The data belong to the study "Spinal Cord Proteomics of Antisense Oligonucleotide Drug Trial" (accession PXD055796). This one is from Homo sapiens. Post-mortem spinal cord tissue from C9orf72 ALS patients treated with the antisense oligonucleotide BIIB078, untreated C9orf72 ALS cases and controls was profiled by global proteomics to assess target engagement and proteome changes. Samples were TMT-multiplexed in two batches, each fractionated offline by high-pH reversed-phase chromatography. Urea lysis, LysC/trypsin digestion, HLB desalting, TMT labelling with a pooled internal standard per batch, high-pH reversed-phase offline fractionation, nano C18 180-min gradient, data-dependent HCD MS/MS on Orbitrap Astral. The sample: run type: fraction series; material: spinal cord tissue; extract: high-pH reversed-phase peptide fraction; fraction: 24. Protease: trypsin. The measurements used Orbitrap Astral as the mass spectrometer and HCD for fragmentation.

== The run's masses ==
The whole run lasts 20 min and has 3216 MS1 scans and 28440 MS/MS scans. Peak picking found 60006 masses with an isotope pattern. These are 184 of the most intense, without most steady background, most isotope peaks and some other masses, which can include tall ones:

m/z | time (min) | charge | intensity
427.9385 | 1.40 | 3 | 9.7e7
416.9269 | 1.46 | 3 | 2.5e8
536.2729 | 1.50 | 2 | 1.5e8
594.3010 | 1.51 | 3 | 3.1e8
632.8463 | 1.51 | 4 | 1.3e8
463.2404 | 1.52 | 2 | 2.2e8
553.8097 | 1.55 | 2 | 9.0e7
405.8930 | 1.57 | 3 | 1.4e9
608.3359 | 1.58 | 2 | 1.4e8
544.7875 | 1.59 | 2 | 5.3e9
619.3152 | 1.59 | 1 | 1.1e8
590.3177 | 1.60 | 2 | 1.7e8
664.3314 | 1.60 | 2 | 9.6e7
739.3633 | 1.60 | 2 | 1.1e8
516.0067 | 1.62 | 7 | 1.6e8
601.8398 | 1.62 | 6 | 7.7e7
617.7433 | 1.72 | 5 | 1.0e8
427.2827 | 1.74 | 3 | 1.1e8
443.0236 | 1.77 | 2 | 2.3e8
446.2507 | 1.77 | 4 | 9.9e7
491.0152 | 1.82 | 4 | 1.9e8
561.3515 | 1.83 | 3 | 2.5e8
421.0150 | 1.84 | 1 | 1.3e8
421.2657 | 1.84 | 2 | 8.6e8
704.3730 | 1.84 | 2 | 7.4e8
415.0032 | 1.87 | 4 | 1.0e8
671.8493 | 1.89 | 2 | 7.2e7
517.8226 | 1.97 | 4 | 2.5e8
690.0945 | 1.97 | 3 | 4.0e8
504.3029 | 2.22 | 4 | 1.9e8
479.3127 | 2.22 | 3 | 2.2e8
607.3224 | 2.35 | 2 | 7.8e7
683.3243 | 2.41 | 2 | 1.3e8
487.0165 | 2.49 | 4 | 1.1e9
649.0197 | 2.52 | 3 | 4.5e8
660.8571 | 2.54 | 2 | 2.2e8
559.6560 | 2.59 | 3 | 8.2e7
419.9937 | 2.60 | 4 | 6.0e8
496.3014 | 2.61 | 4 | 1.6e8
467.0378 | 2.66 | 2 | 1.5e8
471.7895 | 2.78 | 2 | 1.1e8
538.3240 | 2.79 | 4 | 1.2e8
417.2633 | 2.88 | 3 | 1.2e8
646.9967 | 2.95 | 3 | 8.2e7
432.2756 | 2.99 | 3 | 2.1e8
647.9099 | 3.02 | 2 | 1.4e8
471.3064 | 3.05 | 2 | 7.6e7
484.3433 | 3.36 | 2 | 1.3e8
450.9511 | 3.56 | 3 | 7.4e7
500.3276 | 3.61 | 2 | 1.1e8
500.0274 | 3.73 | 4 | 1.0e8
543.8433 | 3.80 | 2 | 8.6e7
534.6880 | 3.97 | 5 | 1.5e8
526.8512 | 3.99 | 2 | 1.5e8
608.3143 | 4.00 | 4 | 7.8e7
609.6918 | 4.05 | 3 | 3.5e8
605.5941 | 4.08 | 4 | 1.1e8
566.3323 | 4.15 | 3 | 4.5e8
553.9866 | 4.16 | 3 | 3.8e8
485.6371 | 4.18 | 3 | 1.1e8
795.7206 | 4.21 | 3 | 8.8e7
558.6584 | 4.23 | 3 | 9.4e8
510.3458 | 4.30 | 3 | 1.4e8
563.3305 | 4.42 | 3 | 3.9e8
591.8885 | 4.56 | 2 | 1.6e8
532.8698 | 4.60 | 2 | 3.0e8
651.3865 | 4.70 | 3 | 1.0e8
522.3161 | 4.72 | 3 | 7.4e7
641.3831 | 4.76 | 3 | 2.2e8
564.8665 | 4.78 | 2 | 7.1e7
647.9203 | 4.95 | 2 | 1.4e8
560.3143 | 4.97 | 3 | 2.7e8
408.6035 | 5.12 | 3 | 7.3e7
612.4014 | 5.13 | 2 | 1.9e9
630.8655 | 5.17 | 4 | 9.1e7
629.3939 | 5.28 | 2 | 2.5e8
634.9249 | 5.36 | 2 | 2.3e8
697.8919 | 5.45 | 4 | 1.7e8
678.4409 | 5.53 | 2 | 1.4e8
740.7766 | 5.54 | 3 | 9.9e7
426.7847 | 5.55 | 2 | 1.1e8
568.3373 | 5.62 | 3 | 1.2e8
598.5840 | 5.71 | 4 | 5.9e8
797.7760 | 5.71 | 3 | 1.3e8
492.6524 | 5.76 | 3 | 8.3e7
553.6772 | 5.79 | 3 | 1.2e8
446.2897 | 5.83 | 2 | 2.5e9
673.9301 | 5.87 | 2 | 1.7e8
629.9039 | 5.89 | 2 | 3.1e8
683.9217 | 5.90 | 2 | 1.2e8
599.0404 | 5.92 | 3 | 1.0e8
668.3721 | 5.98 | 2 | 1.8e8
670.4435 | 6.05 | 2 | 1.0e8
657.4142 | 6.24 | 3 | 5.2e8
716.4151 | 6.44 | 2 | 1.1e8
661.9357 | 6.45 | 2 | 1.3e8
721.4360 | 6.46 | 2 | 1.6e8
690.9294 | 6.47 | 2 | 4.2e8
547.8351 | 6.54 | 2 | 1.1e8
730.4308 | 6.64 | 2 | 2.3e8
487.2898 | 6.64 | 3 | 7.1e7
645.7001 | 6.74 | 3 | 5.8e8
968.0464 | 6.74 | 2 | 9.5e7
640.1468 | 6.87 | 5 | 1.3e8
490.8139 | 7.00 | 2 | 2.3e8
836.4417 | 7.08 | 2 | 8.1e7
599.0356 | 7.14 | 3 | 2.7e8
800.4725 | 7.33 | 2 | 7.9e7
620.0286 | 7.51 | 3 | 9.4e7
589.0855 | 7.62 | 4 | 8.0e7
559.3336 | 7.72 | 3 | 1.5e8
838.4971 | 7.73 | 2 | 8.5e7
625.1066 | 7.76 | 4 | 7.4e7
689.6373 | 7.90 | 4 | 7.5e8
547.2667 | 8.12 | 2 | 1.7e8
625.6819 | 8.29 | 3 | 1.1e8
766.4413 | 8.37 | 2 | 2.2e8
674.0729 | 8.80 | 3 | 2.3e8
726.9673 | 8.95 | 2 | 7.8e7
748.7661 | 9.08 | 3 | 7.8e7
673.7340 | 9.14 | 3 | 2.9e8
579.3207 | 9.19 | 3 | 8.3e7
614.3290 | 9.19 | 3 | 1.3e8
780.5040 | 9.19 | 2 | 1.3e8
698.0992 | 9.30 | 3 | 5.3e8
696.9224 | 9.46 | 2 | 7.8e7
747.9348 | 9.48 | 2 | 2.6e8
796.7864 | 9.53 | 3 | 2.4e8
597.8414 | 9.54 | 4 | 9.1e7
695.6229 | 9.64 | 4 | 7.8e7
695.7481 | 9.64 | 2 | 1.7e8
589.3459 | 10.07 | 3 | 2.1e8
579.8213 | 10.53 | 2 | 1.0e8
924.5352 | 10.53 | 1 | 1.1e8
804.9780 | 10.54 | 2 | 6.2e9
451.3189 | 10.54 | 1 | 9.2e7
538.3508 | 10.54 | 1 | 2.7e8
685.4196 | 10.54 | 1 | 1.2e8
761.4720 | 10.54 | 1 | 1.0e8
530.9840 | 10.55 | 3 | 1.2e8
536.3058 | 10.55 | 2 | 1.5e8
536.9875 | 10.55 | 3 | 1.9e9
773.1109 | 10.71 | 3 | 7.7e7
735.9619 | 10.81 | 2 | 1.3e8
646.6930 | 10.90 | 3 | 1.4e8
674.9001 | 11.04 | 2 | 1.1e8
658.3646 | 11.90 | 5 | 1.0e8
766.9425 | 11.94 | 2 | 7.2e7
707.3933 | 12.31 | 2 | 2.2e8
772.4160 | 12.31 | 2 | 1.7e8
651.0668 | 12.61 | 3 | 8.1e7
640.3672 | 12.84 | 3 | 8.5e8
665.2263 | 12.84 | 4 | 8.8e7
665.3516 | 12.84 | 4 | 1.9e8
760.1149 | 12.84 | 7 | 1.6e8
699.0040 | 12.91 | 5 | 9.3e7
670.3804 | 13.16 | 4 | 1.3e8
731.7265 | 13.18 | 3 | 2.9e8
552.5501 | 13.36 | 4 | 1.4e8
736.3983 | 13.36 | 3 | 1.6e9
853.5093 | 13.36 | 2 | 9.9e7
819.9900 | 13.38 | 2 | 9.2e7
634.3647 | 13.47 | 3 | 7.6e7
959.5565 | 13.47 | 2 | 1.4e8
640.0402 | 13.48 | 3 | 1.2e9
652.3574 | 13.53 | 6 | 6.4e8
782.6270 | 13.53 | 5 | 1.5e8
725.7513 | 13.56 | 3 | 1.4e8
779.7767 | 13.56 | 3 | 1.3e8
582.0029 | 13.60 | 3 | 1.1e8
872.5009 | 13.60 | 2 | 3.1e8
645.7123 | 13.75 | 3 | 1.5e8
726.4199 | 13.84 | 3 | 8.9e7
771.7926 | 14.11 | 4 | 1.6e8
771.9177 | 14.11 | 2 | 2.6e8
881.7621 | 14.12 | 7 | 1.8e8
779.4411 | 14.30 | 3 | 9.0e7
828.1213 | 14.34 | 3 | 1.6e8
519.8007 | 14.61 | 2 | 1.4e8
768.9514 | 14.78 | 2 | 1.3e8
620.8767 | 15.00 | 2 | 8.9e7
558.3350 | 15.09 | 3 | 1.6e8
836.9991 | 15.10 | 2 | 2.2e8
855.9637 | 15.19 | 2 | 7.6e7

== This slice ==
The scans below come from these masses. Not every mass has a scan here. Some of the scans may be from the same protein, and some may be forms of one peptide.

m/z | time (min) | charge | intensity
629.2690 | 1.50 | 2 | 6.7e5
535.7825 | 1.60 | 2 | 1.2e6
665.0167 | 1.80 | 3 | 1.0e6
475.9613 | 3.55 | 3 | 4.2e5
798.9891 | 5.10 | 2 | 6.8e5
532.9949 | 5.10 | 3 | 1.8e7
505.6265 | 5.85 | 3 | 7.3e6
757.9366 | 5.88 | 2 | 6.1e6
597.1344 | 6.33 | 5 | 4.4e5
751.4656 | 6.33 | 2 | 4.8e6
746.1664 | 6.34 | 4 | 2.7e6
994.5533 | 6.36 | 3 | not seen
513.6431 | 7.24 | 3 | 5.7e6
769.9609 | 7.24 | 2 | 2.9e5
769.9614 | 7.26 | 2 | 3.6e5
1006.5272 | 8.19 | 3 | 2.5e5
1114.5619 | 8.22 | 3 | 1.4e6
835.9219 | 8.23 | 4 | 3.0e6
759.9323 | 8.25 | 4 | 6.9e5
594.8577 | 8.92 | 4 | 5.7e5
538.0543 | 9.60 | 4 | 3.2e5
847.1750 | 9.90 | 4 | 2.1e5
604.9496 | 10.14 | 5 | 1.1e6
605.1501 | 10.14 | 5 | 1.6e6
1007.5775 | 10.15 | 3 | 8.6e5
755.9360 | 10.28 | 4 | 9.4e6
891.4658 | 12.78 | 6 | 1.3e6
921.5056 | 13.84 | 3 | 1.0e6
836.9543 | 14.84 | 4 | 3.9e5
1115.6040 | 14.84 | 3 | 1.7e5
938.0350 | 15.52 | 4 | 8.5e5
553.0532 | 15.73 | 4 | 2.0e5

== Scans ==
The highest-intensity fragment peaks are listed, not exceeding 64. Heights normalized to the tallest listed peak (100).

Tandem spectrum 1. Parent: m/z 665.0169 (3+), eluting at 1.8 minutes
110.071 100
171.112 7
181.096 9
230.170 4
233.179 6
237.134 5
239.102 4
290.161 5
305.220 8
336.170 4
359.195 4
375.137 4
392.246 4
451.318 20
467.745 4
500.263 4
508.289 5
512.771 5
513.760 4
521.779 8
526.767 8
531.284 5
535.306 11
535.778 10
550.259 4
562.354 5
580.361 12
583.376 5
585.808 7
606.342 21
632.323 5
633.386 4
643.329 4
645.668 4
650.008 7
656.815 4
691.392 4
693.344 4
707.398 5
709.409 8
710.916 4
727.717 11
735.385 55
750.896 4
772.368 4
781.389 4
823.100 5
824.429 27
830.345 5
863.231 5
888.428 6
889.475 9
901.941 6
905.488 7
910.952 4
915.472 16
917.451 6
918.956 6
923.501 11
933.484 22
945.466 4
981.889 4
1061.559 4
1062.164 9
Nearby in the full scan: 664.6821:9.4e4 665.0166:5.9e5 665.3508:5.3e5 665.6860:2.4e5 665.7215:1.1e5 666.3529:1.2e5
Candidate sequences:
1. [+304.2071]-TEAEPTHVN[+0.9840]EEK[+304.2071] (99%)
Source protein: A-kinase anchor protein 12 (AKAP12, Q02952)
What each peak is: immonium H at 110.071 | HV internal at 237.134 | y1 at 451.318 | y6-H2O(2+) at 521.779 | b7-H2O(2+) at 526.767 | b2 at 535.306 | b7(2+) at 535.778 | PTHVN[+0.9840] internal at 550.259 | y2-H2O at 562.354 | y2 at 580.361 | b3 at 606.342 | y3-H2O at 691.392 | y3 at 709.409 | b4 at 735.385 | y4 at 824.429 | y5-H2O at 905.488 | b6-H2O at 915.472 | y5 at 923.501 | b6 at 933.484

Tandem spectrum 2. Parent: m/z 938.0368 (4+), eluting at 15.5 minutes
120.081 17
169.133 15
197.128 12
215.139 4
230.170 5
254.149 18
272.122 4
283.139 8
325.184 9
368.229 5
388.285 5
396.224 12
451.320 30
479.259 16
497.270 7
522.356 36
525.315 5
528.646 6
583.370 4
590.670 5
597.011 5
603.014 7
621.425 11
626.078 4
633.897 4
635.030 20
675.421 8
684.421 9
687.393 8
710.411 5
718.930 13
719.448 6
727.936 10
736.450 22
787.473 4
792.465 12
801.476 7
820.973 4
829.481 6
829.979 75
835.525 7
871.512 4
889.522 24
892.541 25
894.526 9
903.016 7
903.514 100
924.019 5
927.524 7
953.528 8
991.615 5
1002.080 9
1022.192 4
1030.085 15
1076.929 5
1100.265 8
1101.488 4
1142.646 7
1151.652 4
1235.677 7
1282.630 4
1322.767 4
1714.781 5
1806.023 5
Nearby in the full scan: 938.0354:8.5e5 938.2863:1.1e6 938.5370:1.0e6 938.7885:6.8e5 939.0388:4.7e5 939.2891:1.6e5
Candidate sequences:
1. [+304.2071]-K[+304.2071]LDSLTTSFGFPVGAATLVDEVGVDVAK[+304.2071] (99%)
Source protein: Trifunctional enzyme subunit alpha, mitochondrial (HADHA, P40939)
What each peak is: immonium F at 120.081 | PV-CO internal at 169.133 | PV internal at 197.128 | LT internal at 215.139 | PVG internal at 254.149 | GVD internal at 272.122 | PVGA internal at 325.184 | PVGAA internal at 396.224 | y1 at 451.320 | PVGAAT internal at 497.270 | y2 at 522.356 | b5(2+) at 583.370 | y3 at 621.425 | b6(2+) at 633.897 | b7-H2O(2+) at 675.421 | b7(2+) at 684.421 | b8-H2O(2+) at 718.930 | b8(2+) at 727.936 | y4 at 736.450 | b9-H2O(2+) at 792.465 | b9(2+) at 801.476 | b10-H2O(2+) at 820.973 | b10(2+) at 829.979 | y5 at 835.525 | y6 at 892.541 | b11(2+) at 903.514 | y16(2+) at 924.019 | y7 at 991.615 | b14(2+) at 1030.085 | b17-H2O(2+) at 1142.646 | b17(2+) at 1151.652 | y9 at 1235.677 | b11 at 1806.023

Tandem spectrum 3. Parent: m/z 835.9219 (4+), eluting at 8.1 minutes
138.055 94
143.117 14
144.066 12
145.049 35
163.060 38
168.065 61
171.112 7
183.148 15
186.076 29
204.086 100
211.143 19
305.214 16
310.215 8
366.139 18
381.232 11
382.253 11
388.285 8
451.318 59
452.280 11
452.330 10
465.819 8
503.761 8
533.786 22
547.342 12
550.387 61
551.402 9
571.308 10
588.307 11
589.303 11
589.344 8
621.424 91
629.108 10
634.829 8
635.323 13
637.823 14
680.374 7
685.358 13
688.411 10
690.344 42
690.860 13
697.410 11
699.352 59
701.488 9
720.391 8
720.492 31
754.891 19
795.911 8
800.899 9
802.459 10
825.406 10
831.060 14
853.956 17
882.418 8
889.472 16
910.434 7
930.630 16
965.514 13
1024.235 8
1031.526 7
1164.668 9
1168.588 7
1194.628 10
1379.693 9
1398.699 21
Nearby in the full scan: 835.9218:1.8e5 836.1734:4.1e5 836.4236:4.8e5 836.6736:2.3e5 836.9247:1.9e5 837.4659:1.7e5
Candidate sequences: no reliable match

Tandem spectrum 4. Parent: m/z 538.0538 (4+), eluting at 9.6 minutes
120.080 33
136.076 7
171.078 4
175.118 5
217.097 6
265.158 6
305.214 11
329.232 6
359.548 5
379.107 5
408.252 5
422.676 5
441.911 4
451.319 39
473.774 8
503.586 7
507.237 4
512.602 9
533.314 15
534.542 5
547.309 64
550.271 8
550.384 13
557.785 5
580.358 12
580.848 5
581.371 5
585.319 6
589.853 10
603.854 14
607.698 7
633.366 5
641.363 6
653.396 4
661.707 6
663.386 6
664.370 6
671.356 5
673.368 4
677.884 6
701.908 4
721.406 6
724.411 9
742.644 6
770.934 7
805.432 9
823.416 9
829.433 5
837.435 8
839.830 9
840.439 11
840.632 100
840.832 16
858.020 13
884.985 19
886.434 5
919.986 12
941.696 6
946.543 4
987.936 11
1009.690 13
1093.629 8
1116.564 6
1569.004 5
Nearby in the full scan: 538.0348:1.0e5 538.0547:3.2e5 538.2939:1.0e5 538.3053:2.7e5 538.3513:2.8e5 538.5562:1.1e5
Candidate sequences:
1. [+304.2071]-RPVSAMFIFSEEK[+304.2071] (99%)
Source protein: Nucleolar transcription factor 1 (UBTF, P17480)
What each peak is: immonium F at 120.080 | whole tag at 305.214 | b5(2+) at 408.252 | y1 at 451.319 | b6(2+) at 473.774 | b7(2+) at 547.309 | y2 at 580.358 | b8(2+) at 603.854 | b6 at 946.543 | b7 at 1093.629

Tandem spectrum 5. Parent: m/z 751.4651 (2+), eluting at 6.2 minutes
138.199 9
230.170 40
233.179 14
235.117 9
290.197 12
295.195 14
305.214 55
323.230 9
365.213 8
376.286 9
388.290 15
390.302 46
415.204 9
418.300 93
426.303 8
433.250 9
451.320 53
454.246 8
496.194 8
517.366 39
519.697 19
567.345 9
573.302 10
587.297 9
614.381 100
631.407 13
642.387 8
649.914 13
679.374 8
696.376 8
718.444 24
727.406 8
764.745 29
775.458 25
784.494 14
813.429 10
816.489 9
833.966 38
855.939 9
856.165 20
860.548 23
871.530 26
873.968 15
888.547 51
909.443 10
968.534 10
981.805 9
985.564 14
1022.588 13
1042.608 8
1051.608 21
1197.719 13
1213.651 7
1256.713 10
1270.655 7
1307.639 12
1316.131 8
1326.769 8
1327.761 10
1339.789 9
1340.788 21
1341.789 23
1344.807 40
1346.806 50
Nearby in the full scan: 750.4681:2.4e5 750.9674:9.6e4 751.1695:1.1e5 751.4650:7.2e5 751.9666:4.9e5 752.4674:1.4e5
Candidate sequences:
1. [+304.2071]-LVNSGIYK[+304.2071] (99%)
Source protein: Anoctamin-6 (ANO6, Q4KMQ2)
What each peak is: whole tag at 305.214 | a1 at 390.302 | b1 at 418.300 | y1 at 451.320 | b2 at 517.366 | y2 at 614.381 | b3 at 631.407 | b4 at 718.444 | b5 at 775.458 | y4 at 784.494 | a6 at 860.548 | y5 at 871.530 | b6 at 888.547 | y6-NH3 at 968.534 | y6 at 985.564 | b7 at 1051.608

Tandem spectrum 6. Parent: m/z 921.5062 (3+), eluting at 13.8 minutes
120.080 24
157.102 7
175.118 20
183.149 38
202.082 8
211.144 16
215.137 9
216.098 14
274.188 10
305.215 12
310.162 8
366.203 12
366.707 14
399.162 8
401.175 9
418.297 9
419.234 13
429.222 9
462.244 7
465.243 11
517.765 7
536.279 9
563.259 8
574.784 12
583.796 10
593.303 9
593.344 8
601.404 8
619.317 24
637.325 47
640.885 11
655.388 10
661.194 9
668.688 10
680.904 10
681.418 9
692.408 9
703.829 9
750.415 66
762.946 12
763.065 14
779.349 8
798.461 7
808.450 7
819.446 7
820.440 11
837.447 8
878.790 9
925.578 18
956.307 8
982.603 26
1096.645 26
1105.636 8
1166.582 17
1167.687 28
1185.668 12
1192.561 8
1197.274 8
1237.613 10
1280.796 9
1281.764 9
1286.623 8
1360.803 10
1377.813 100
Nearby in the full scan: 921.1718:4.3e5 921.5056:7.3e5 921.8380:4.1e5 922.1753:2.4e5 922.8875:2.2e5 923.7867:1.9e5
Candidate sequences:
1. [+304.2071]-C[+57.0215]ATLSQSGGAFPIANGPNLTLLVR via the M+1 peak (99%)
Source protein: Ubiquitin-protein ligase E3C (UBE3C, Q15386)
What each peak is: immonium F at 120.080 | y1 at 175.118 | PI-CO internal at 183.149 | SGG internal at 202.082 | PI internal at 211.144 | TL internal at 215.137 | SQ internal at 216.098 | y2 at 274.188 | whole tag at 305.215 | b1 at 465.243 | b2 at 536.279 | y5 at 601.404 | b3-H2O at 619.317 | b3 at 637.325 | y12(2+) at 640.885 | y13-NH3(2+) at 680.904 | b4 at 750.415 | y14(2+) at 762.946 | y15(2+) at 798.461 | b5-H2O at 819.446 | b5 at 837.447 | y8 at 925.578 | y9 at 982.603 | y10 at 1096.645 | b9 at 1166.582 | y11 at 1167.687 | b10 at 1237.613 | y13-NH3 at 1360.803 | y13 at 1377.813

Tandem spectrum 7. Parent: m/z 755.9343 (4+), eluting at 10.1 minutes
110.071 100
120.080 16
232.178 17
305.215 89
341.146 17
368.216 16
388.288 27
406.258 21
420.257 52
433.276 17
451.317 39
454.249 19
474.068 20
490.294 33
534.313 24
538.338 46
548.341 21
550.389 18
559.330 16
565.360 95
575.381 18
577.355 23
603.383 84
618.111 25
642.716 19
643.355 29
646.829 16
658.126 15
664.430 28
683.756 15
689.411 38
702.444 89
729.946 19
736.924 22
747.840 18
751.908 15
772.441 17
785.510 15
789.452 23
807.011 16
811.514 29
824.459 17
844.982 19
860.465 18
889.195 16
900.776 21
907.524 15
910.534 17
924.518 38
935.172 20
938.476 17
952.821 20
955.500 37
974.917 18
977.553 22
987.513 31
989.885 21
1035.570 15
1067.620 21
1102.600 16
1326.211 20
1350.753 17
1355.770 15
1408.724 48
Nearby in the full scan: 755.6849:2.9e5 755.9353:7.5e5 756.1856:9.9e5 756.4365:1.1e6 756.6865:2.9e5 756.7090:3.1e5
Candidate sequences:
1. [+304.2071]-QGIVHLDLK[+304.2071]PENIMC[+57.0215]VNK[+304.2071] (99%)
Source protein: Myosin light chain kinase, smooth muscle (MYLK, Q15746)
What each peak is: immonium H at 110.071 | whole tag at 305.215 | PEN internal at 341.146 | b5(2+) at 420.257 | b1 at 433.276 | y1 at 451.317 | b2 at 490.294 | b7(2+) at 534.313 | b9(3+) at 538.338 | y2-NH3 at 548.341 | y2 at 565.360 | a3 at 575.381 | b3 at 603.383 | y3 at 664.430 | b13(3+) at 689.411 | b4 at 702.444 | b9(2+) at 807.011 | y4 at 824.459 | y5-NH3 at 938.476 | y5 at 955.500 | y11(2+) at 977.553 | b7 at 1067.620 | y9 at 1408.724

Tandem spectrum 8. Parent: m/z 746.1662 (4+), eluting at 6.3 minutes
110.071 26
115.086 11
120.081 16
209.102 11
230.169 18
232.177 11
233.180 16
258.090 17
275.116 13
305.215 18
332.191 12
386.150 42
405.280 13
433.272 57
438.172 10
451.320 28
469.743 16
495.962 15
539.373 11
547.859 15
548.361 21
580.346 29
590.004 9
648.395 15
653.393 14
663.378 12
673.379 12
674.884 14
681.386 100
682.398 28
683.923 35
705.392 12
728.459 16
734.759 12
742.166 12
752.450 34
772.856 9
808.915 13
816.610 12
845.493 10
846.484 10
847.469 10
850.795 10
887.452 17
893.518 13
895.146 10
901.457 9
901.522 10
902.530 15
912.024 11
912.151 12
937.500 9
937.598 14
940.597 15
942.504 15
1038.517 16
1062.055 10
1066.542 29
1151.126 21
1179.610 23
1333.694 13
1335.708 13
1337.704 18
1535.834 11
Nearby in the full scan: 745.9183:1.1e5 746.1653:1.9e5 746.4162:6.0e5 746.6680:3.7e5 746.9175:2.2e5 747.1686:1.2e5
Candidate sequences:
1. [+304.2071]-QFTPC[+57.0215]QLLADHANSPNK[+304.2071]K[+304.2071] (99%)
Source protein: Trifunctional enzyme subunit alpha, mitochondrial (HADHA, P40939)
What each peak is: immonium H at 110.071 | immonium F at 120.081 | HA internal at 209.102 | PC[+57.0215] internal at 258.090 | whole tag at 305.215 | PC[+57.0215]Q internal at 386.150 | a1 at 405.280 | b1 at 433.272 | DHAN internal at 438.172 | y1 at 451.320 | y4(2+) at 547.859 | y4(2+) M+1 at 548.361 | b2 at 580.346 | y6(2+) at 648.395 | a3 at 653.393 | b3-H2O at 663.378 | b3 at 681.386 | y7(2+) at 683.923 | y8(2+) at 752.450 | y10(2+) at 845.493 | y11-NH3(2+) at 893.518 | b6 at 1066.542 | y15(2+) at 1151.126 | b7 at 1179.610

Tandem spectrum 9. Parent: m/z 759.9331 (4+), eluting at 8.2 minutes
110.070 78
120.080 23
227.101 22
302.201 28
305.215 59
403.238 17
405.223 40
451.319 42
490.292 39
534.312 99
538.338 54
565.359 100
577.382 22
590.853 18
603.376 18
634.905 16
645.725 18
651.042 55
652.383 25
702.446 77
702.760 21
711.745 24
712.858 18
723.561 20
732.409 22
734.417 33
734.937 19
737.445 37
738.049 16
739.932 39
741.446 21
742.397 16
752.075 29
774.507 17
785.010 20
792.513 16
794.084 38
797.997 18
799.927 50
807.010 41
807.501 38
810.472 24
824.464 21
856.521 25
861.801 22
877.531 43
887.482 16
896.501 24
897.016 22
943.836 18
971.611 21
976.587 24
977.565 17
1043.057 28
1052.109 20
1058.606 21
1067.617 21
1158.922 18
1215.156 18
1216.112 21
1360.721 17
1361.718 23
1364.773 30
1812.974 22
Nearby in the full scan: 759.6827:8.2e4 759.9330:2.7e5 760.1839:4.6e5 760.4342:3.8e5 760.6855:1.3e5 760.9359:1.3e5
Relative to scan 7, the neutral mass is about 16.00 Da heavier. Recurring here: scan 7's b4, b7, b7(2+), b9(2+), b9(3+), y1, y2 and y4.
Candidate sequences:
1. [+304.2071]-QGIVHLDLK[+304.2071]PENIM[+15.9949]C[+57.0215]VNK[+304.2071] (99%)
Source protein: Myosin light chain kinase, smooth muscle (MYLK, Q15746)
What each peak is: immonium H at 110.070 | whole tag at 305.215 | y1 at 451.319 | b2 at 490.292 | b7(2+) at 534.312 | b9(3+) at 538.338 | y2 at 565.359 | b8(2+) at 590.853 | b3 at 603.376 | b4 at 702.446 | y9(2+) at 712.858 | LDLK[+304.2071] internal at 774.507 | b9-H2O(2+) at 797.997 | b9(2+) at 807.010 | y4 at 824.464 | y12(2+) at 1043.057 | b7 at 1067.617 | y9-CH4SO at 1360.721 | y9-CH4SO M+1 at 1361.718

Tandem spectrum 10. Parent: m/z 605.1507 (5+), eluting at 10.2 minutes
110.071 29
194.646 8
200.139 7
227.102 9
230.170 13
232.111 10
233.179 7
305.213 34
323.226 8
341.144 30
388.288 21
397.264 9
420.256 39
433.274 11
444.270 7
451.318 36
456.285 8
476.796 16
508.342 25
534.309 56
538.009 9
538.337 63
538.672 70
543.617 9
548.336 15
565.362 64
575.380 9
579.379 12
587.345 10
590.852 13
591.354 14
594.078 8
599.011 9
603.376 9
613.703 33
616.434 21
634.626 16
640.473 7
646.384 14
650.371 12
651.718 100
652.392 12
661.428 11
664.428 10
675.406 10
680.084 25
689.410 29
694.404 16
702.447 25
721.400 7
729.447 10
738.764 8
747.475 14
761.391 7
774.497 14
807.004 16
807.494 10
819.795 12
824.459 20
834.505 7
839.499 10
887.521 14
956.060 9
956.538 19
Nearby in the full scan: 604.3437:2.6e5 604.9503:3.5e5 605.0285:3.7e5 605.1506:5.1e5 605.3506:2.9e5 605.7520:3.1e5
Candidate sequences:
1. [+304.2071]-QGIVHLDLK[+304.2071]PENIMC[+57.0215]VNK[+304.2071] via the M+1 peak (99%)
Source protein: Myosin light chain kinase, smooth muscle (MYLK, Q15746)
What each peak is: immonium H at 110.071 | PE internal at 227.102 | whole tag at 305.213 | PEN internal at 341.144 | b5(2+) at 420.256 | b1 at 433.274 | y1 at 451.318 | b6(2+) at 476.796 | b7(2+) at 534.309 | b9(3+) at 538.337 | b9(3+) M+1 at 538.672 | y2-NH3 at 548.336 | y2 at 565.362 | a3 at 575.380 | b8(2+) at 590.852 | b8(2+) M+1 at 591.354 | b3 at 603.376 | b11(3+) at 613.703 | b12(3+) at 651.718 | y3 at 664.428 | b13(3+) at 689.410 | b4 at 702.447 | LDLK[+304.2071] internal at 774.497 | b9(2+) at 807.004 | y4 at 824.459 | b5 at 839.499

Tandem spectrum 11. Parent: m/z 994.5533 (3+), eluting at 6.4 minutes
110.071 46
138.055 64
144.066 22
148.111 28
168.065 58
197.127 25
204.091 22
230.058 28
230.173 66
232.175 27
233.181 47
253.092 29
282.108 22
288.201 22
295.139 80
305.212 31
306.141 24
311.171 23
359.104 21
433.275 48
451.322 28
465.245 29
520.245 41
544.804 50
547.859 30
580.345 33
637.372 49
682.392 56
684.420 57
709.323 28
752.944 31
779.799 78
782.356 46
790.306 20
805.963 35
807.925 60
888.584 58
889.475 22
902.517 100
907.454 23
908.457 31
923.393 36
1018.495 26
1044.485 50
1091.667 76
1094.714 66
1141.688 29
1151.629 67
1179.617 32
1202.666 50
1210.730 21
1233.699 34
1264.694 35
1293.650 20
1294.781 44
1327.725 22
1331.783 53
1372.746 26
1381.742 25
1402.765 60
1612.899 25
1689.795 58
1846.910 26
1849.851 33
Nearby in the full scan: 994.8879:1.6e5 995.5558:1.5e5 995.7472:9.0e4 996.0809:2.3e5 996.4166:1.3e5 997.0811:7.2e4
Same neutral mass as scan 8, at another charge and at about the same time. Shared peaks include that scan's b1, b2, b7, y1 and y4(2+).
Candidate sequences:
1. [+304.2071]-QFTPC[+57.0215]QLLADHANSPNK[+304.2071]K[+304.2071] (90%)
Source protein: Trifunctional enzyme subunit alpha, mitochondrial (HADHA, P40939)
What each peak is: immonium H at 110.071 | b1 at 433.275 | y1 at 451.322 | y4(2+) at 547.859 | b2 at 580.345 | y4 at 1094.714 | a7 at 1151.629 | b7 at 1179.617

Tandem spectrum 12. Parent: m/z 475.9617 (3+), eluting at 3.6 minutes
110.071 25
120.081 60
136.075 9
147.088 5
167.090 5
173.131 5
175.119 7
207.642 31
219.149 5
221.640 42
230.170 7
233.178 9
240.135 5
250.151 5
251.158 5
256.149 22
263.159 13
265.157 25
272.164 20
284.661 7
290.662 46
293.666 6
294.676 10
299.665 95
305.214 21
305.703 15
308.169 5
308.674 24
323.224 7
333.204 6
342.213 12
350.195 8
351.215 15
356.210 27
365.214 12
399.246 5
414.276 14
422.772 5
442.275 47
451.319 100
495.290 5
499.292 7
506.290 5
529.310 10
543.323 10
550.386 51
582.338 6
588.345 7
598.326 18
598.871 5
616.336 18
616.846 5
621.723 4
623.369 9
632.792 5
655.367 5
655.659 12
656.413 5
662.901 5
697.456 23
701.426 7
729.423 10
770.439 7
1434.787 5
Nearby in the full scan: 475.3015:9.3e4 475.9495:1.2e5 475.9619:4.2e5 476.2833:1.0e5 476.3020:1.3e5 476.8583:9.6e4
Candidate sequences:
1. [+304.2071]-HSSLFVK[+304.2071] (98%)
Source protein: Ubiquitin-protein ligase E3C (UBE3C, Q15386)
What each peak is: immonium H at 110.071 | immonium F at 120.081 | b1(2+) at 221.640 | b2-H2O(2+) at 256.149 | b2(2+) at 265.157 | b3-H2O(2+) at 299.665 | whole tag at 305.214 | b3(2+) at 308.674 | b4-H2O(2+) at 356.210 | b4(2+) at 365.214 | a1 at 414.276 | b1 at 442.275 | y1 at 451.319 | b2 at 529.310 | y2 at 550.386 | a3 at 588.345 | b3-H2O at 598.326 | b3 at 616.336 | y3 at 697.456 | a4 at 701.426 | b4 at 729.423

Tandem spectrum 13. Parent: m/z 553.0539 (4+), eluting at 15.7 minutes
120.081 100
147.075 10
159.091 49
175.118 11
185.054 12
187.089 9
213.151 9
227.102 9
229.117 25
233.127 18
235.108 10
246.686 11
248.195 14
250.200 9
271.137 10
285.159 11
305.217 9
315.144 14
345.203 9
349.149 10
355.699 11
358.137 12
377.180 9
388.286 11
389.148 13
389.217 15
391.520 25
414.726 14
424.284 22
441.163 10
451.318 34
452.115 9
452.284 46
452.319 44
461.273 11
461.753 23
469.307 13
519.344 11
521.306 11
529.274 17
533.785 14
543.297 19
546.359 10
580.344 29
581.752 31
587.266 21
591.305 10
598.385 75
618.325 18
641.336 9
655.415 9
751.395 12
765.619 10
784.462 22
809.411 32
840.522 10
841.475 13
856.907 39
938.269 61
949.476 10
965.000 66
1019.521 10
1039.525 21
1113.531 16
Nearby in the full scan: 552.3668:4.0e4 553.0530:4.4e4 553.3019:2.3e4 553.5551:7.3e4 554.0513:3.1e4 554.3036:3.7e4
Candidate sequences:
1. [+304.2071]-FQDNLDFIQWFK[+304.2071] (99%)
Source protein: Microtubule-associated protein RP/EB family member 2 (MAPRE2, Q15555)
What each peak is: immonium F at 120.081 | immonium W at 159.091 | QDN internal at 358.137 | FIQ internal at 389.217 | a1 at 424.284 | y1 at 451.318 | b1 at 452.284 | b2 at 580.344 | y2 at 598.385 | y3 at 784.462 | b4 at 809.411 | b6-H2O at 1019.521

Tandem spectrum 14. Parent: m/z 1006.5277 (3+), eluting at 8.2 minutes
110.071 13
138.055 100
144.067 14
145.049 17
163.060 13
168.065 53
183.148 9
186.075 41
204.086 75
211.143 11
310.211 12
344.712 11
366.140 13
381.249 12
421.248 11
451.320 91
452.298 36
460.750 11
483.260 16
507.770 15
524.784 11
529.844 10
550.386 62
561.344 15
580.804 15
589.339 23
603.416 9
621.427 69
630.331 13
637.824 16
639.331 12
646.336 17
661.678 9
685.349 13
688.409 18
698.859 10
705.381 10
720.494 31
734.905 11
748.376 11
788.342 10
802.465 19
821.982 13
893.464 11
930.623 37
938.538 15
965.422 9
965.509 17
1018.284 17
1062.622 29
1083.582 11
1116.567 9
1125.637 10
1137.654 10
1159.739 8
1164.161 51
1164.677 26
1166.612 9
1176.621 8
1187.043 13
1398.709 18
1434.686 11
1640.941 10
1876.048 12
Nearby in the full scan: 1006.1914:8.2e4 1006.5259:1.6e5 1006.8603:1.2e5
Candidate sequences:
1. [+304.2071]-FHVN[+892.3172]YTQPLVAVK[+304.2071] via the M+1 peak (90%)
Source protein: Sodium/potassium-transporting ATPase subunit beta-2 (ATP1B2, P14415)
What each peak is: immonium H at 110.071 | oxonium HexNAc fragment at 138.055 | oxonium HexNAc fragment at 144.067 | oxonium HexNAc-2H2O at 168.065 | PL-CO internal at 183.148 | oxonium HexNAc-H2O at 186.075 | oxonium HexNAc at 204.086 | PL internal at 211.143 | PLV internal at 310.211 | b3(2+) at 344.712 | oxonium HexHexNAc at 366.140 | PLVA internal at 381.249 | y1 at 451.320 | b5(2+) at 483.260 | b6-H2O(2+) at 524.784 | y7(2+) at 529.844 | y2 at 550.386 | a2 at 561.344 | b2 at 589.339 | y3-H2O at 603.416 | y3 at 621.427 | b8-NH3(2+) at 637.824 | b8(2+) at 646.336 | b3 at 688.409 | y4 at 720.494 | b4 at 802.465 | y6 at 930.623 | b5 at 965.509 | Y0(2+) at 1062.622 | y8 at 1159.739 | Y1(2+) at 1164.161 | b7-H2O at 1176.621

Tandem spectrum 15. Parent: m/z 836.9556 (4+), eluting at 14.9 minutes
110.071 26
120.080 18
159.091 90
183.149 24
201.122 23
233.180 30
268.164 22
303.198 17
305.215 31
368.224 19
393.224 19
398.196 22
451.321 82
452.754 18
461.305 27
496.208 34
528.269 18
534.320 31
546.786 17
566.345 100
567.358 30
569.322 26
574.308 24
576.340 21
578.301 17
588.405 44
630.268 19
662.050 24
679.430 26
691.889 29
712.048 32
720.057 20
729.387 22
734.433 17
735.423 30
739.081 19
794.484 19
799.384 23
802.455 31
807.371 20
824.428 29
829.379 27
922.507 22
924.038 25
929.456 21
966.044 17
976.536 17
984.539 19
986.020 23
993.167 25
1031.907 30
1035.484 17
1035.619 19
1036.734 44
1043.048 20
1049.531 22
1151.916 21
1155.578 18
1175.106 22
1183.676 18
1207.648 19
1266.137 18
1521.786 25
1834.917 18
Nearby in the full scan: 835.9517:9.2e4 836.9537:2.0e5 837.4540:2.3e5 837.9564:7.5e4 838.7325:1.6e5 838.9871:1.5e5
Candidate sequences:
1. [+304.2071]-QTVTSTPC[+57.0215]WIELHLNGPLQWLDK[+304.2071] (90%)
Source protein: Mothers against decapentaplegic homolog 2 (SMAD2, Q15796) (or a close relative)
What each peak is: immonium H at 110.071 | immonium W at 159.091 | GPL internal at 268.164 | whole tag at 305.215 | y1 at 451.321 | b2 at 534.320 | y2 at 566.345 | y3 at 679.430 | b4 at 734.433 | y10-H2O(2+) at 735.423 | PC[+57.0215]WIEL internal at 799.384 | b6 at 922.507 | y5-NH3 at 976.536 | b14(2+) at 986.020 | b15(2+) at 1043.048

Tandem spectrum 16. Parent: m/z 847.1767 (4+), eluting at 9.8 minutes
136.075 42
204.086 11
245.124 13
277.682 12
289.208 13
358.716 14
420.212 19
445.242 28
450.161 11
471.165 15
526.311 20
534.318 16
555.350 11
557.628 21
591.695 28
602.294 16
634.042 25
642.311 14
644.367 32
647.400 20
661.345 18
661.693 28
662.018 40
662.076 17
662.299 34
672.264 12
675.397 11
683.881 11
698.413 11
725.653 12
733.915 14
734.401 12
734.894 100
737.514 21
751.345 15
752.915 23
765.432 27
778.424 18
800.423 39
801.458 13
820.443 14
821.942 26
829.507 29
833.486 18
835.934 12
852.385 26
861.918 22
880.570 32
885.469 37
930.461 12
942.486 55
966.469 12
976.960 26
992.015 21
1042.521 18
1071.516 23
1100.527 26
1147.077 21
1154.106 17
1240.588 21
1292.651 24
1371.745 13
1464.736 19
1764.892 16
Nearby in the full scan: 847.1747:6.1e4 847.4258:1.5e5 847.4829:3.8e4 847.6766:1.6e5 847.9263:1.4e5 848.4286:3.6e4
Candidate sequences:
1. [+304.2071]-K[+304.2071]PGC[+57.0215]SSWGMAVNVYSTSITQETMSR (90%)
Source protein: a variant or close relative of Microtubule-associated protein RP/EB family member 2 (MAPRE2, Q15555)
What each peak is: immonium Y at 136.075 | y2-NH3 at 245.124 | b4(2+) at 526.311 | b8(2+) at 734.894 | b1 at 737.514 | y6 at 751.345 | b9(2+) at 800.423 | b10(2+) at 835.934 | y7 at 852.385 | b11(2+) at 885.469 | b12(2+) at 942.486 | b13(2+) at 992.015 | y11 at 1240.588

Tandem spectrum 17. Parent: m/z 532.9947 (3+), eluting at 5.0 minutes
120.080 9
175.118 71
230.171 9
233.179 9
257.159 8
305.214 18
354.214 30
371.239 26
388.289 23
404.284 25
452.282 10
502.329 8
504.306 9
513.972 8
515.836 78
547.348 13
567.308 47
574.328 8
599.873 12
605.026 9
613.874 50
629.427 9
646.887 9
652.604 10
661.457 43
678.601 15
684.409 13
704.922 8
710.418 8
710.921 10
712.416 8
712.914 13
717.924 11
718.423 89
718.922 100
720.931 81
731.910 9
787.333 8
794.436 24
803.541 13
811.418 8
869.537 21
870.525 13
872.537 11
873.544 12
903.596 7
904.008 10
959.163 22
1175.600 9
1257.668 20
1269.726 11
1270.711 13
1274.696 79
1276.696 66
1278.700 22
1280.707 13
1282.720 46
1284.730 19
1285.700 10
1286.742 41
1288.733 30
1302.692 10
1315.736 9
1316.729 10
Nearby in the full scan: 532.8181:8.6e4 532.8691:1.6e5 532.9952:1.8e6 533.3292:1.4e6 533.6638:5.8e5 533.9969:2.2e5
Candidate sequences:
1. [+304.2071]-FDLNK[+304.2071]PVR (98%)
Source protein: Rabankyrin-5 (ANKFY1, Q9P2R3)
What each peak is: immonium F at 120.080 | y1 at 175.118 | y2-NH3 at 257.159 | whole tag at 305.214 | y3-NH3 at 354.214 | y3 at 371.239 | b1 at 452.282 | y6(2+) at 515.836 | b2 at 567.308 | b5(2+) at 613.874 | K[+304.2071]PV internal at 629.427 | b4 at 794.436 | y4 at 803.541

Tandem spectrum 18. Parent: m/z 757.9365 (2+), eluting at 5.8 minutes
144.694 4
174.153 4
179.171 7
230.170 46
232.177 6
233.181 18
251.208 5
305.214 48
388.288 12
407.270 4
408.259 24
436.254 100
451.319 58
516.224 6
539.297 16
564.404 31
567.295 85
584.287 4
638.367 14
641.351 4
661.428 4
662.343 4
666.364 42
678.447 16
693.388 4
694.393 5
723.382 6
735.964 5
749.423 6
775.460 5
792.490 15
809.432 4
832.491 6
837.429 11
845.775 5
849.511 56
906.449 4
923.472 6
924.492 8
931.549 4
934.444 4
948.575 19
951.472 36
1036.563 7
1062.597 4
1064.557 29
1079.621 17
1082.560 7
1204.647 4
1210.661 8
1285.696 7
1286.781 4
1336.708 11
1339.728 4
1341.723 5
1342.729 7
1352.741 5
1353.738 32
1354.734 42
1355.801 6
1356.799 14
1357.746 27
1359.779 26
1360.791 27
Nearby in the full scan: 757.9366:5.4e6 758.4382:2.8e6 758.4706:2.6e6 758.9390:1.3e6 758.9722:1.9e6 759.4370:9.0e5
Candidate sequences:
1. [+304.2071]-MMVGNNLK[+304.2071] (99%)
Source protein: Calcineurin subunit B type 1 (PPP3R1, P63098)
What each peak is: whole tag at 305.214 | a1 at 408.259 | b1 at 436.254 | y1 at 451.319 | a2 at 539.297 | y2 at 564.404 | b2 at 567.295 | a3 at 638.367 | b3 at 666.364 | y3 at 678.447 | b4 at 723.382 | precursor-NH3(2+) at 749.423 | y4-NH3 at 775.460 | y4 at 792.490 | a5 at 809.432 | y5-NH3 at 832.491 | b5 at 837.429 | y5 at 849.511 | a6 at 923.472 | y6-NH3 at 931.549 | b6-NH3 at 934.444 | y6 at 948.575 | b6 at 951.472 | a7 at 1036.563 | y7-NH3 at 1062.597 | b7 at 1064.557 | y7 at 1079.621

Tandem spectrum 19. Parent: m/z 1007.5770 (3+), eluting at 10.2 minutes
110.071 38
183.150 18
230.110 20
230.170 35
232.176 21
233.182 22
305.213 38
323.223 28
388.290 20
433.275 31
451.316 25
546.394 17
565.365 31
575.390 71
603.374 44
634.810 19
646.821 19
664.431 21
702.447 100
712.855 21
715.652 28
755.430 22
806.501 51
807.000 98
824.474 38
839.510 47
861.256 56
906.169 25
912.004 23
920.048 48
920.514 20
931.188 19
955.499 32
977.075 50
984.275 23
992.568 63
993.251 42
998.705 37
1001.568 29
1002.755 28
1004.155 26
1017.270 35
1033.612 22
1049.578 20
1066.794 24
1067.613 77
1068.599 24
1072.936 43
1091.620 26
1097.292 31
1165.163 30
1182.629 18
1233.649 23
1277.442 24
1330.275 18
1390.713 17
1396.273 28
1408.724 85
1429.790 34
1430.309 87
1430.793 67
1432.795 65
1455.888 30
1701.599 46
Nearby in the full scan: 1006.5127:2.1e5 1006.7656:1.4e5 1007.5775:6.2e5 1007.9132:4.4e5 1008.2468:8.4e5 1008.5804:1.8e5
Same neutral mass as scan 7, in a different charge state and at about the same time. The peaks in common include scan 7's b7, b9(2+), y1, y2, y3, y4, y5 and y9.
Candidate sequences:
1. [+304.2071]-QGIVHLDLK[+304.2071]PENIMC[+57.0215]VNK[+304.2071] (99%)
Source protein: Myosin light chain kinase, smooth muscle (MYLK, Q15746)
What each peak is: immonium H at 110.071 | whole tag at 305.213 | b1 at 433.275 | y1 at 451.316 | LK[+304.2071] internal at 546.394 | y2 at 565.365 | a3 at 575.390 | b3 at 603.374 | y3 at 664.431 | b4 at 702.447 | b9(2+) at 807.000 | y4 at 824.474 | b5 at 839.510 | y10-H2O(2+) at 912.004 | b11(2+) at 920.048 | y5 at 955.499 | b12(2+) at 977.075 | precursor-H2O(3+) at 1001.568 | b13(2+) at 1033.612 | b7 at 1067.613 | y6 at 1068.599 | y13(2+) at 1091.620 | y7 at 1182.629 | y9-H2O at 1390.713 | y9 at 1408.724

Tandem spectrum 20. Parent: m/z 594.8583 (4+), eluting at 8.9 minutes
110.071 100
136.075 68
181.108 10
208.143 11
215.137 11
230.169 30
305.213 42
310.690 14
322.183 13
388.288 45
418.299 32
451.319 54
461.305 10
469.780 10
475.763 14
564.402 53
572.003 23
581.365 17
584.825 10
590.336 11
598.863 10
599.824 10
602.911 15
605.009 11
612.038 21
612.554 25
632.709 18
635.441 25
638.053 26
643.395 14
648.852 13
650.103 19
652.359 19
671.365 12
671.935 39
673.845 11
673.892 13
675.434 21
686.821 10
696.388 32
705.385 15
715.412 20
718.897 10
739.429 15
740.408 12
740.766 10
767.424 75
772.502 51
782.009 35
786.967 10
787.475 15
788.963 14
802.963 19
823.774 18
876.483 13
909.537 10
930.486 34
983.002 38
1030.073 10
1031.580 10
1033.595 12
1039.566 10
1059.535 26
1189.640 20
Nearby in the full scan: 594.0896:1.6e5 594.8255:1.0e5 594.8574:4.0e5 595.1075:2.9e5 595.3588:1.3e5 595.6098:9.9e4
Candidate sequences:
1. [+304.2071]-LYDAYELK[+304.2071]HALK[+304.2071] (99%)
Source protein: Annexin A5 (ANXA5, P08758)
What each peak is: immonium H at 110.071 | immonium Y at 136.075 | whole tag at 305.213 | b1 at 418.299 | y1 at 451.319 | y2 at 564.402 | b2 at 581.365 | y5(2+) at 602.911 | b10(3+) at 605.009 | y3 at 635.441 | ELK[+304.2071] internal at 675.434 | b3 at 696.388 | a4 at 739.429 | b4 at 767.424 | y4 at 772.502 | b8(2+) at 802.963 | b5 at 930.486 | b6 at 1059.535

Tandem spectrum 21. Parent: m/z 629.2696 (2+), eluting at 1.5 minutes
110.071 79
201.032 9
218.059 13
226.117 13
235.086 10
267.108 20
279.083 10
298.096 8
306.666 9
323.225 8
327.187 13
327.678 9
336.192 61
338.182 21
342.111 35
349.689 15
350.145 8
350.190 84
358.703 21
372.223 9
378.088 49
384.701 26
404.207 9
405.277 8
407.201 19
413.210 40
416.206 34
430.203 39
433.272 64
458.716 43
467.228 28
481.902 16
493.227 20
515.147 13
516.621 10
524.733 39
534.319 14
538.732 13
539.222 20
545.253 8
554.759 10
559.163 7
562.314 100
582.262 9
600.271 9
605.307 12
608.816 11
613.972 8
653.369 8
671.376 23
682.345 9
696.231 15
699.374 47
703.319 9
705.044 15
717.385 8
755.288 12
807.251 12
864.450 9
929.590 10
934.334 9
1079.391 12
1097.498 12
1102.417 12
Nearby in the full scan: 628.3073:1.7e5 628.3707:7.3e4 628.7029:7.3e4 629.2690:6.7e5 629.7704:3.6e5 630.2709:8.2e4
Candidate sequences:
1. [+304.2071]-QEHC[+57.0215]GC[+57.0215]Y (98%)
Source protein: Myosin light chain kinase, smooth muscle (MYLK, Q15746)
What each peak is: immonium H at 110.071 | y2 at 342.111 | C[+57.0215]GC[+57.0215] internal at 378.088 | a1 at 405.277 | b4(2+) at 430.203 | b1 at 433.272 | b5(2+) at 458.716 | HC[+57.0215]GC[+57.0215] internal at 515.147 | a2 at 534.319 | b6(2+) at 538.732 | y4 at 559.163 | b2 at 562.314 | a3 at 671.376 | b3-NH3 at 682.345 | b3 at 699.374 | y6-H2O at 807.251

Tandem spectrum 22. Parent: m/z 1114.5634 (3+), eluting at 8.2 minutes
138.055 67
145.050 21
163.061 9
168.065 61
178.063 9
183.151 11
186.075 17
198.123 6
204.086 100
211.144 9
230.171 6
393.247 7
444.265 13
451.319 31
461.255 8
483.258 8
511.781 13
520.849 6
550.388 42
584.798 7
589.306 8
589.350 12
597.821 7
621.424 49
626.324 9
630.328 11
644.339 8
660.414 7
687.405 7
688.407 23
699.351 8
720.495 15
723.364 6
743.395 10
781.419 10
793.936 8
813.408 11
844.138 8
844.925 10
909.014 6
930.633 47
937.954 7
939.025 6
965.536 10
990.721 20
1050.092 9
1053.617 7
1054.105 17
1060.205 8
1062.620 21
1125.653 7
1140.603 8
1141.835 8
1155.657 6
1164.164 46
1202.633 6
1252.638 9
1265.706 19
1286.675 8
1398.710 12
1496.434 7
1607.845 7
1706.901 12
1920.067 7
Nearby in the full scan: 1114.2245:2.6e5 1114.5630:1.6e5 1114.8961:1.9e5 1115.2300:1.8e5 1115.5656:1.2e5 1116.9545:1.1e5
Candidate sequences:
1. [+304.2071]-FHVN[+1216.4229]YTQPLVAVK[+304.2071] via the M+1 peak (90%)
Source protein: Sodium/potassium-transporting ATPase subunit beta-2 (ATP1B2, P14415)
What each peak is: oxonium HexNAc fragment at 138.055 | oxonium HexNAc-2H2O at 168.065 | PL-CO internal at 183.151 | oxonium HexNAc-H2O at 186.075 | oxonium HexNAc at 204.086 | PL internal at 211.144 | y1 at 451.319 | b5(2+) at 483.258 | y2 at 550.388 | b7-NH3(2+) at 589.306 | b2 at 589.350 | b7(2+) at 597.821 | y3 at 621.424 | a3 at 660.414 | b3 at 688.407 | y4 at 720.495 | Y2(3+) at 844.138 | y6 at 930.633 | Y0(2+) at 1062.620 | Y1(2+) at 1164.164 | Y2(2+) at 1265.706

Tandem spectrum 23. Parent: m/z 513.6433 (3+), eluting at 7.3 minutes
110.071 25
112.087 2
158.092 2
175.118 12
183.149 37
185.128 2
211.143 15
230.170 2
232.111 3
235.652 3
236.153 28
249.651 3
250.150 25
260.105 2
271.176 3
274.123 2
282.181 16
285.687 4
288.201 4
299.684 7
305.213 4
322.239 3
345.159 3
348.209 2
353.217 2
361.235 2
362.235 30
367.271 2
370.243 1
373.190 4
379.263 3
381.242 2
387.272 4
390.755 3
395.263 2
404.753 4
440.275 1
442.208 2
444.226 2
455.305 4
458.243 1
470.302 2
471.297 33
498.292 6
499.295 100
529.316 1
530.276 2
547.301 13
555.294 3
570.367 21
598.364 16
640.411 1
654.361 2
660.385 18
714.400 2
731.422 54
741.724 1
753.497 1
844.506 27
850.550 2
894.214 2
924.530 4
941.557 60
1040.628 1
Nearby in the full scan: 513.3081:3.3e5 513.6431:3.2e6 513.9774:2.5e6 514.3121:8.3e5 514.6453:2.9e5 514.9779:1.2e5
Candidate sequences:
1. [+304.2071]-GHVPLALC[+57.0215]VLR (99%)
Source protein: Acyl-CoA synthetase short-chain family member 3, mitochondrial (ACSS3, Q9H6R3)
What each peak is: immonium H at 110.071 | immonium R-NH3 at 112.087 | y1-NH3 at 158.092 | y1 at 175.118 | PL-CO internal at 183.149 | LA internal at 185.128 | PL internal at 211.143 | C[+57.0215]V-CO internal at 232.111 | b2(2+) at 250.150 | C[+57.0215]V internal at 260.105 | y2-NH3 at 271.176 | LC[+57.0215] internal at 274.123 | PLA internal at 282.181 | y2 at 288.201 | b3(2+) at 299.684 | whole tag at 305.213 | ALC[+57.0215] internal at 345.159 | b4(2+) at 348.209 | b1 at 362.235 | y3-NH3 at 370.243 | LC[+57.0215]V internal at 373.190 | y3 at 387.272 | PLAL internal at 395.263 | b5(2+) at 404.753 | b6(2+) at 440.275 | ALC[+57.0215]V internal at 444.226 | LALC[+57.0215] internal at 458.243 | a2 at 471.297 | b2 at 499.295 | y4-NH3 at 530.276 | y4 at 547.301 | PLALC[+57.0215] internal at 555.294 | a3 at 570.367 | b3 at 598.364 | PLALC[+57.0215]V internal at 654.361 | y5 at 660.385 | y6-NH3 at 714.400 | y6 at 731.422 | y7 at 844.506 | y8-NH3 at 924.530 | y8 at 941.557 | y9 at 1040.628

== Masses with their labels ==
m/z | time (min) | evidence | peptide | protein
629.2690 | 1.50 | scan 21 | [+304.2071]-QEHC[+57.0215]GC[+57.0215]Y | MYLK
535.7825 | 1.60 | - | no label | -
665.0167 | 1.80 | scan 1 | [+304.2071]-TEAEPTHVN[+0.9840]EEK[+304.2071] | AKAP12
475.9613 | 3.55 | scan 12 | [+304.2071]-HSSLFVK[+304.2071] | UBE3C
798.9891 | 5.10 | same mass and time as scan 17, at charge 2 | [+304.2071]-FDLNK[+304.2071]PVR | ANKFY1
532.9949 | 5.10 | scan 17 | [+304.2071]-FDLNK[+304.2071]PVR | ANKFY1
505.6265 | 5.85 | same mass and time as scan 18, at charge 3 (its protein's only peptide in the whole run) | [+304.2071]-MMVGNNLK[+304.2071] | PPP3R1 (rests on one peptide)
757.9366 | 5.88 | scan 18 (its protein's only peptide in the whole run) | [+304.2071]-MMVGNNLK[+304.2071] | PPP3R1 (rests on one peptide)
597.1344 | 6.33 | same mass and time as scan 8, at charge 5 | [+304.2071]-QFTPC[+57.0215]QLLADHANSPNK[+304.2071]K[+304.2071] | HADHA
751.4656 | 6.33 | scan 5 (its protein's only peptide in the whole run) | [+304.2071]-LVNSGIYK[+304.2071] | ANO6 (rests on one peptide)
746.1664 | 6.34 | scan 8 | [+304.2071]-QFTPC[+57.0215]QLLADHANSPNK[+304.2071]K[+304.2071] | HADHA
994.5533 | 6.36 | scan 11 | [+304.2071]-QFTPC[+57.0215]QLLADHANSPNK[+304.2071]K[+304.2071] | HADHA
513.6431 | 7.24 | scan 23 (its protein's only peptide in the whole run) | [+304.2071]-GHVPLALC[+57.0215]VLR | ACSS3 (rests on one peptide)
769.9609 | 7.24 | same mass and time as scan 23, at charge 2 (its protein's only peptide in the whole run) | [+304.2071]-GHVPLALC[+57.0215]VLR | ACSS3 (rests on one peptide)
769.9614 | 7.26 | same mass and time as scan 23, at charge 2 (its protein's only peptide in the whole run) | [+304.2071]-GHVPLALC[+57.0215]VLR | ACSS3 (rests on one peptide)
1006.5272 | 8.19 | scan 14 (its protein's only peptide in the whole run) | [+304.2071]-FHVN[+892.3172]YTQPLVAVK[+304.2071] via the M+1 peak | ATP1B2 (rests on one peptide)
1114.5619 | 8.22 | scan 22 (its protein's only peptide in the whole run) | [+304.2071]-FHVN[+1216.4229]YTQPLVAVK[+304.2071] via the M+1 peak | ATP1B2 (rests on one peptide)
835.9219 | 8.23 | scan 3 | no label | -
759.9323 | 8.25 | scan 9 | [+304.2071]-QGIVHLDLK[+304.2071]PENIM[+15.9949]C[+57.0215]VNK[+304.2071] | MYLK
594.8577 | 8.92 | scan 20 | [+304.2071]-LYDAYELK[+304.2071]HALK[+304.2071] | ANXA5
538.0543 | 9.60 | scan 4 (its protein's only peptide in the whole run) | [+304.2071]-RPVSAMFIFSEEK[+304.2071] | UBTF (rests on one peptide)
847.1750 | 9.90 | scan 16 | [+304.2071]-K[+304.2071]PGC[+57.0215]SSWGMAVNVYSTSITQETMSR | a variant or close relative of MAPRE2
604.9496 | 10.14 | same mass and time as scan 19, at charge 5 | [+304.2071]-QGIVHLDLK[+304.2071]PENIMC[+57.0215]VNK[+304.2071] | MYLK
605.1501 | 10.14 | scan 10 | [+304.2071]-QGIVHLDLK[+304.2071]PENIMC[+57.0215]VNK[+304.2071] via the M+1 peak | MYLK
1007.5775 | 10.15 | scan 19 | [+304.2071]-QGIVHLDLK[+304.2071]PENIMC[+57.0215]VNK[+304.2071] | MYLK
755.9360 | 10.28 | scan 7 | [+304.2071]-QGIVHLDLK[+304.2071]PENIMC[+57.0215]VNK[+304.2071] | MYLK
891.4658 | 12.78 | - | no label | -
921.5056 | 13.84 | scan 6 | [+304.2071]-C[+57.0215]ATLSQSGGAFPIANGPNLTLLVR via the M+1 peak | UBE3C
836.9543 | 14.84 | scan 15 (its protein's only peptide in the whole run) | [+304.2071]-QTVTSTPC[+57.0215]WIELHLNGPLQWLDK[+304.2071] | SMAD2 (or a close relative) (rests on one peptide)
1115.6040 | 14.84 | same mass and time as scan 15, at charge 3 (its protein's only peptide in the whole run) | [+304.2071]-QTVTSTPC[+57.0215]WIELHLNGPLQWLDK[+304.2071] | SMAD2 (or a close relative) (rests on one peptide)
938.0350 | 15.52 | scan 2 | [+304.2071]-K[+304.2071]LDSLTTSFGFPVGAATLVDEVGVDVAK[+304.2071] | HADHA
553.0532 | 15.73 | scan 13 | [+304.2071]-FQDNLDFIQWFK[+304.2071] | MAPRE2

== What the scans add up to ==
- Scans 2, 8 and 11: 2 peptides of Trifunctional enzyme subunit alpha, mitochondrial (HADHA, P40939). These scans cover residues 570-597 and 743-760 of its 763 residues.
- Scans 6 and 12: 2 peptides of Ubiquitin-protein ligase E3C (UBE3C, Q15386). These scans cover residues 76-99 and 124-130 of its 1083 residues.
- Scans 7, 9, 10, 19 and 21: 2 peptides of Myosin light chain kinase, smooth muscle (MYLK, Q15746). These scans cover residues 1302-1308 and 1579-1596 of its 1914 residues.
- Scans 13 and 16: 2 peptides of Microtubule-associated protein RP/EB family member 2 (MAPRE2, Q15555) or of its close relatives.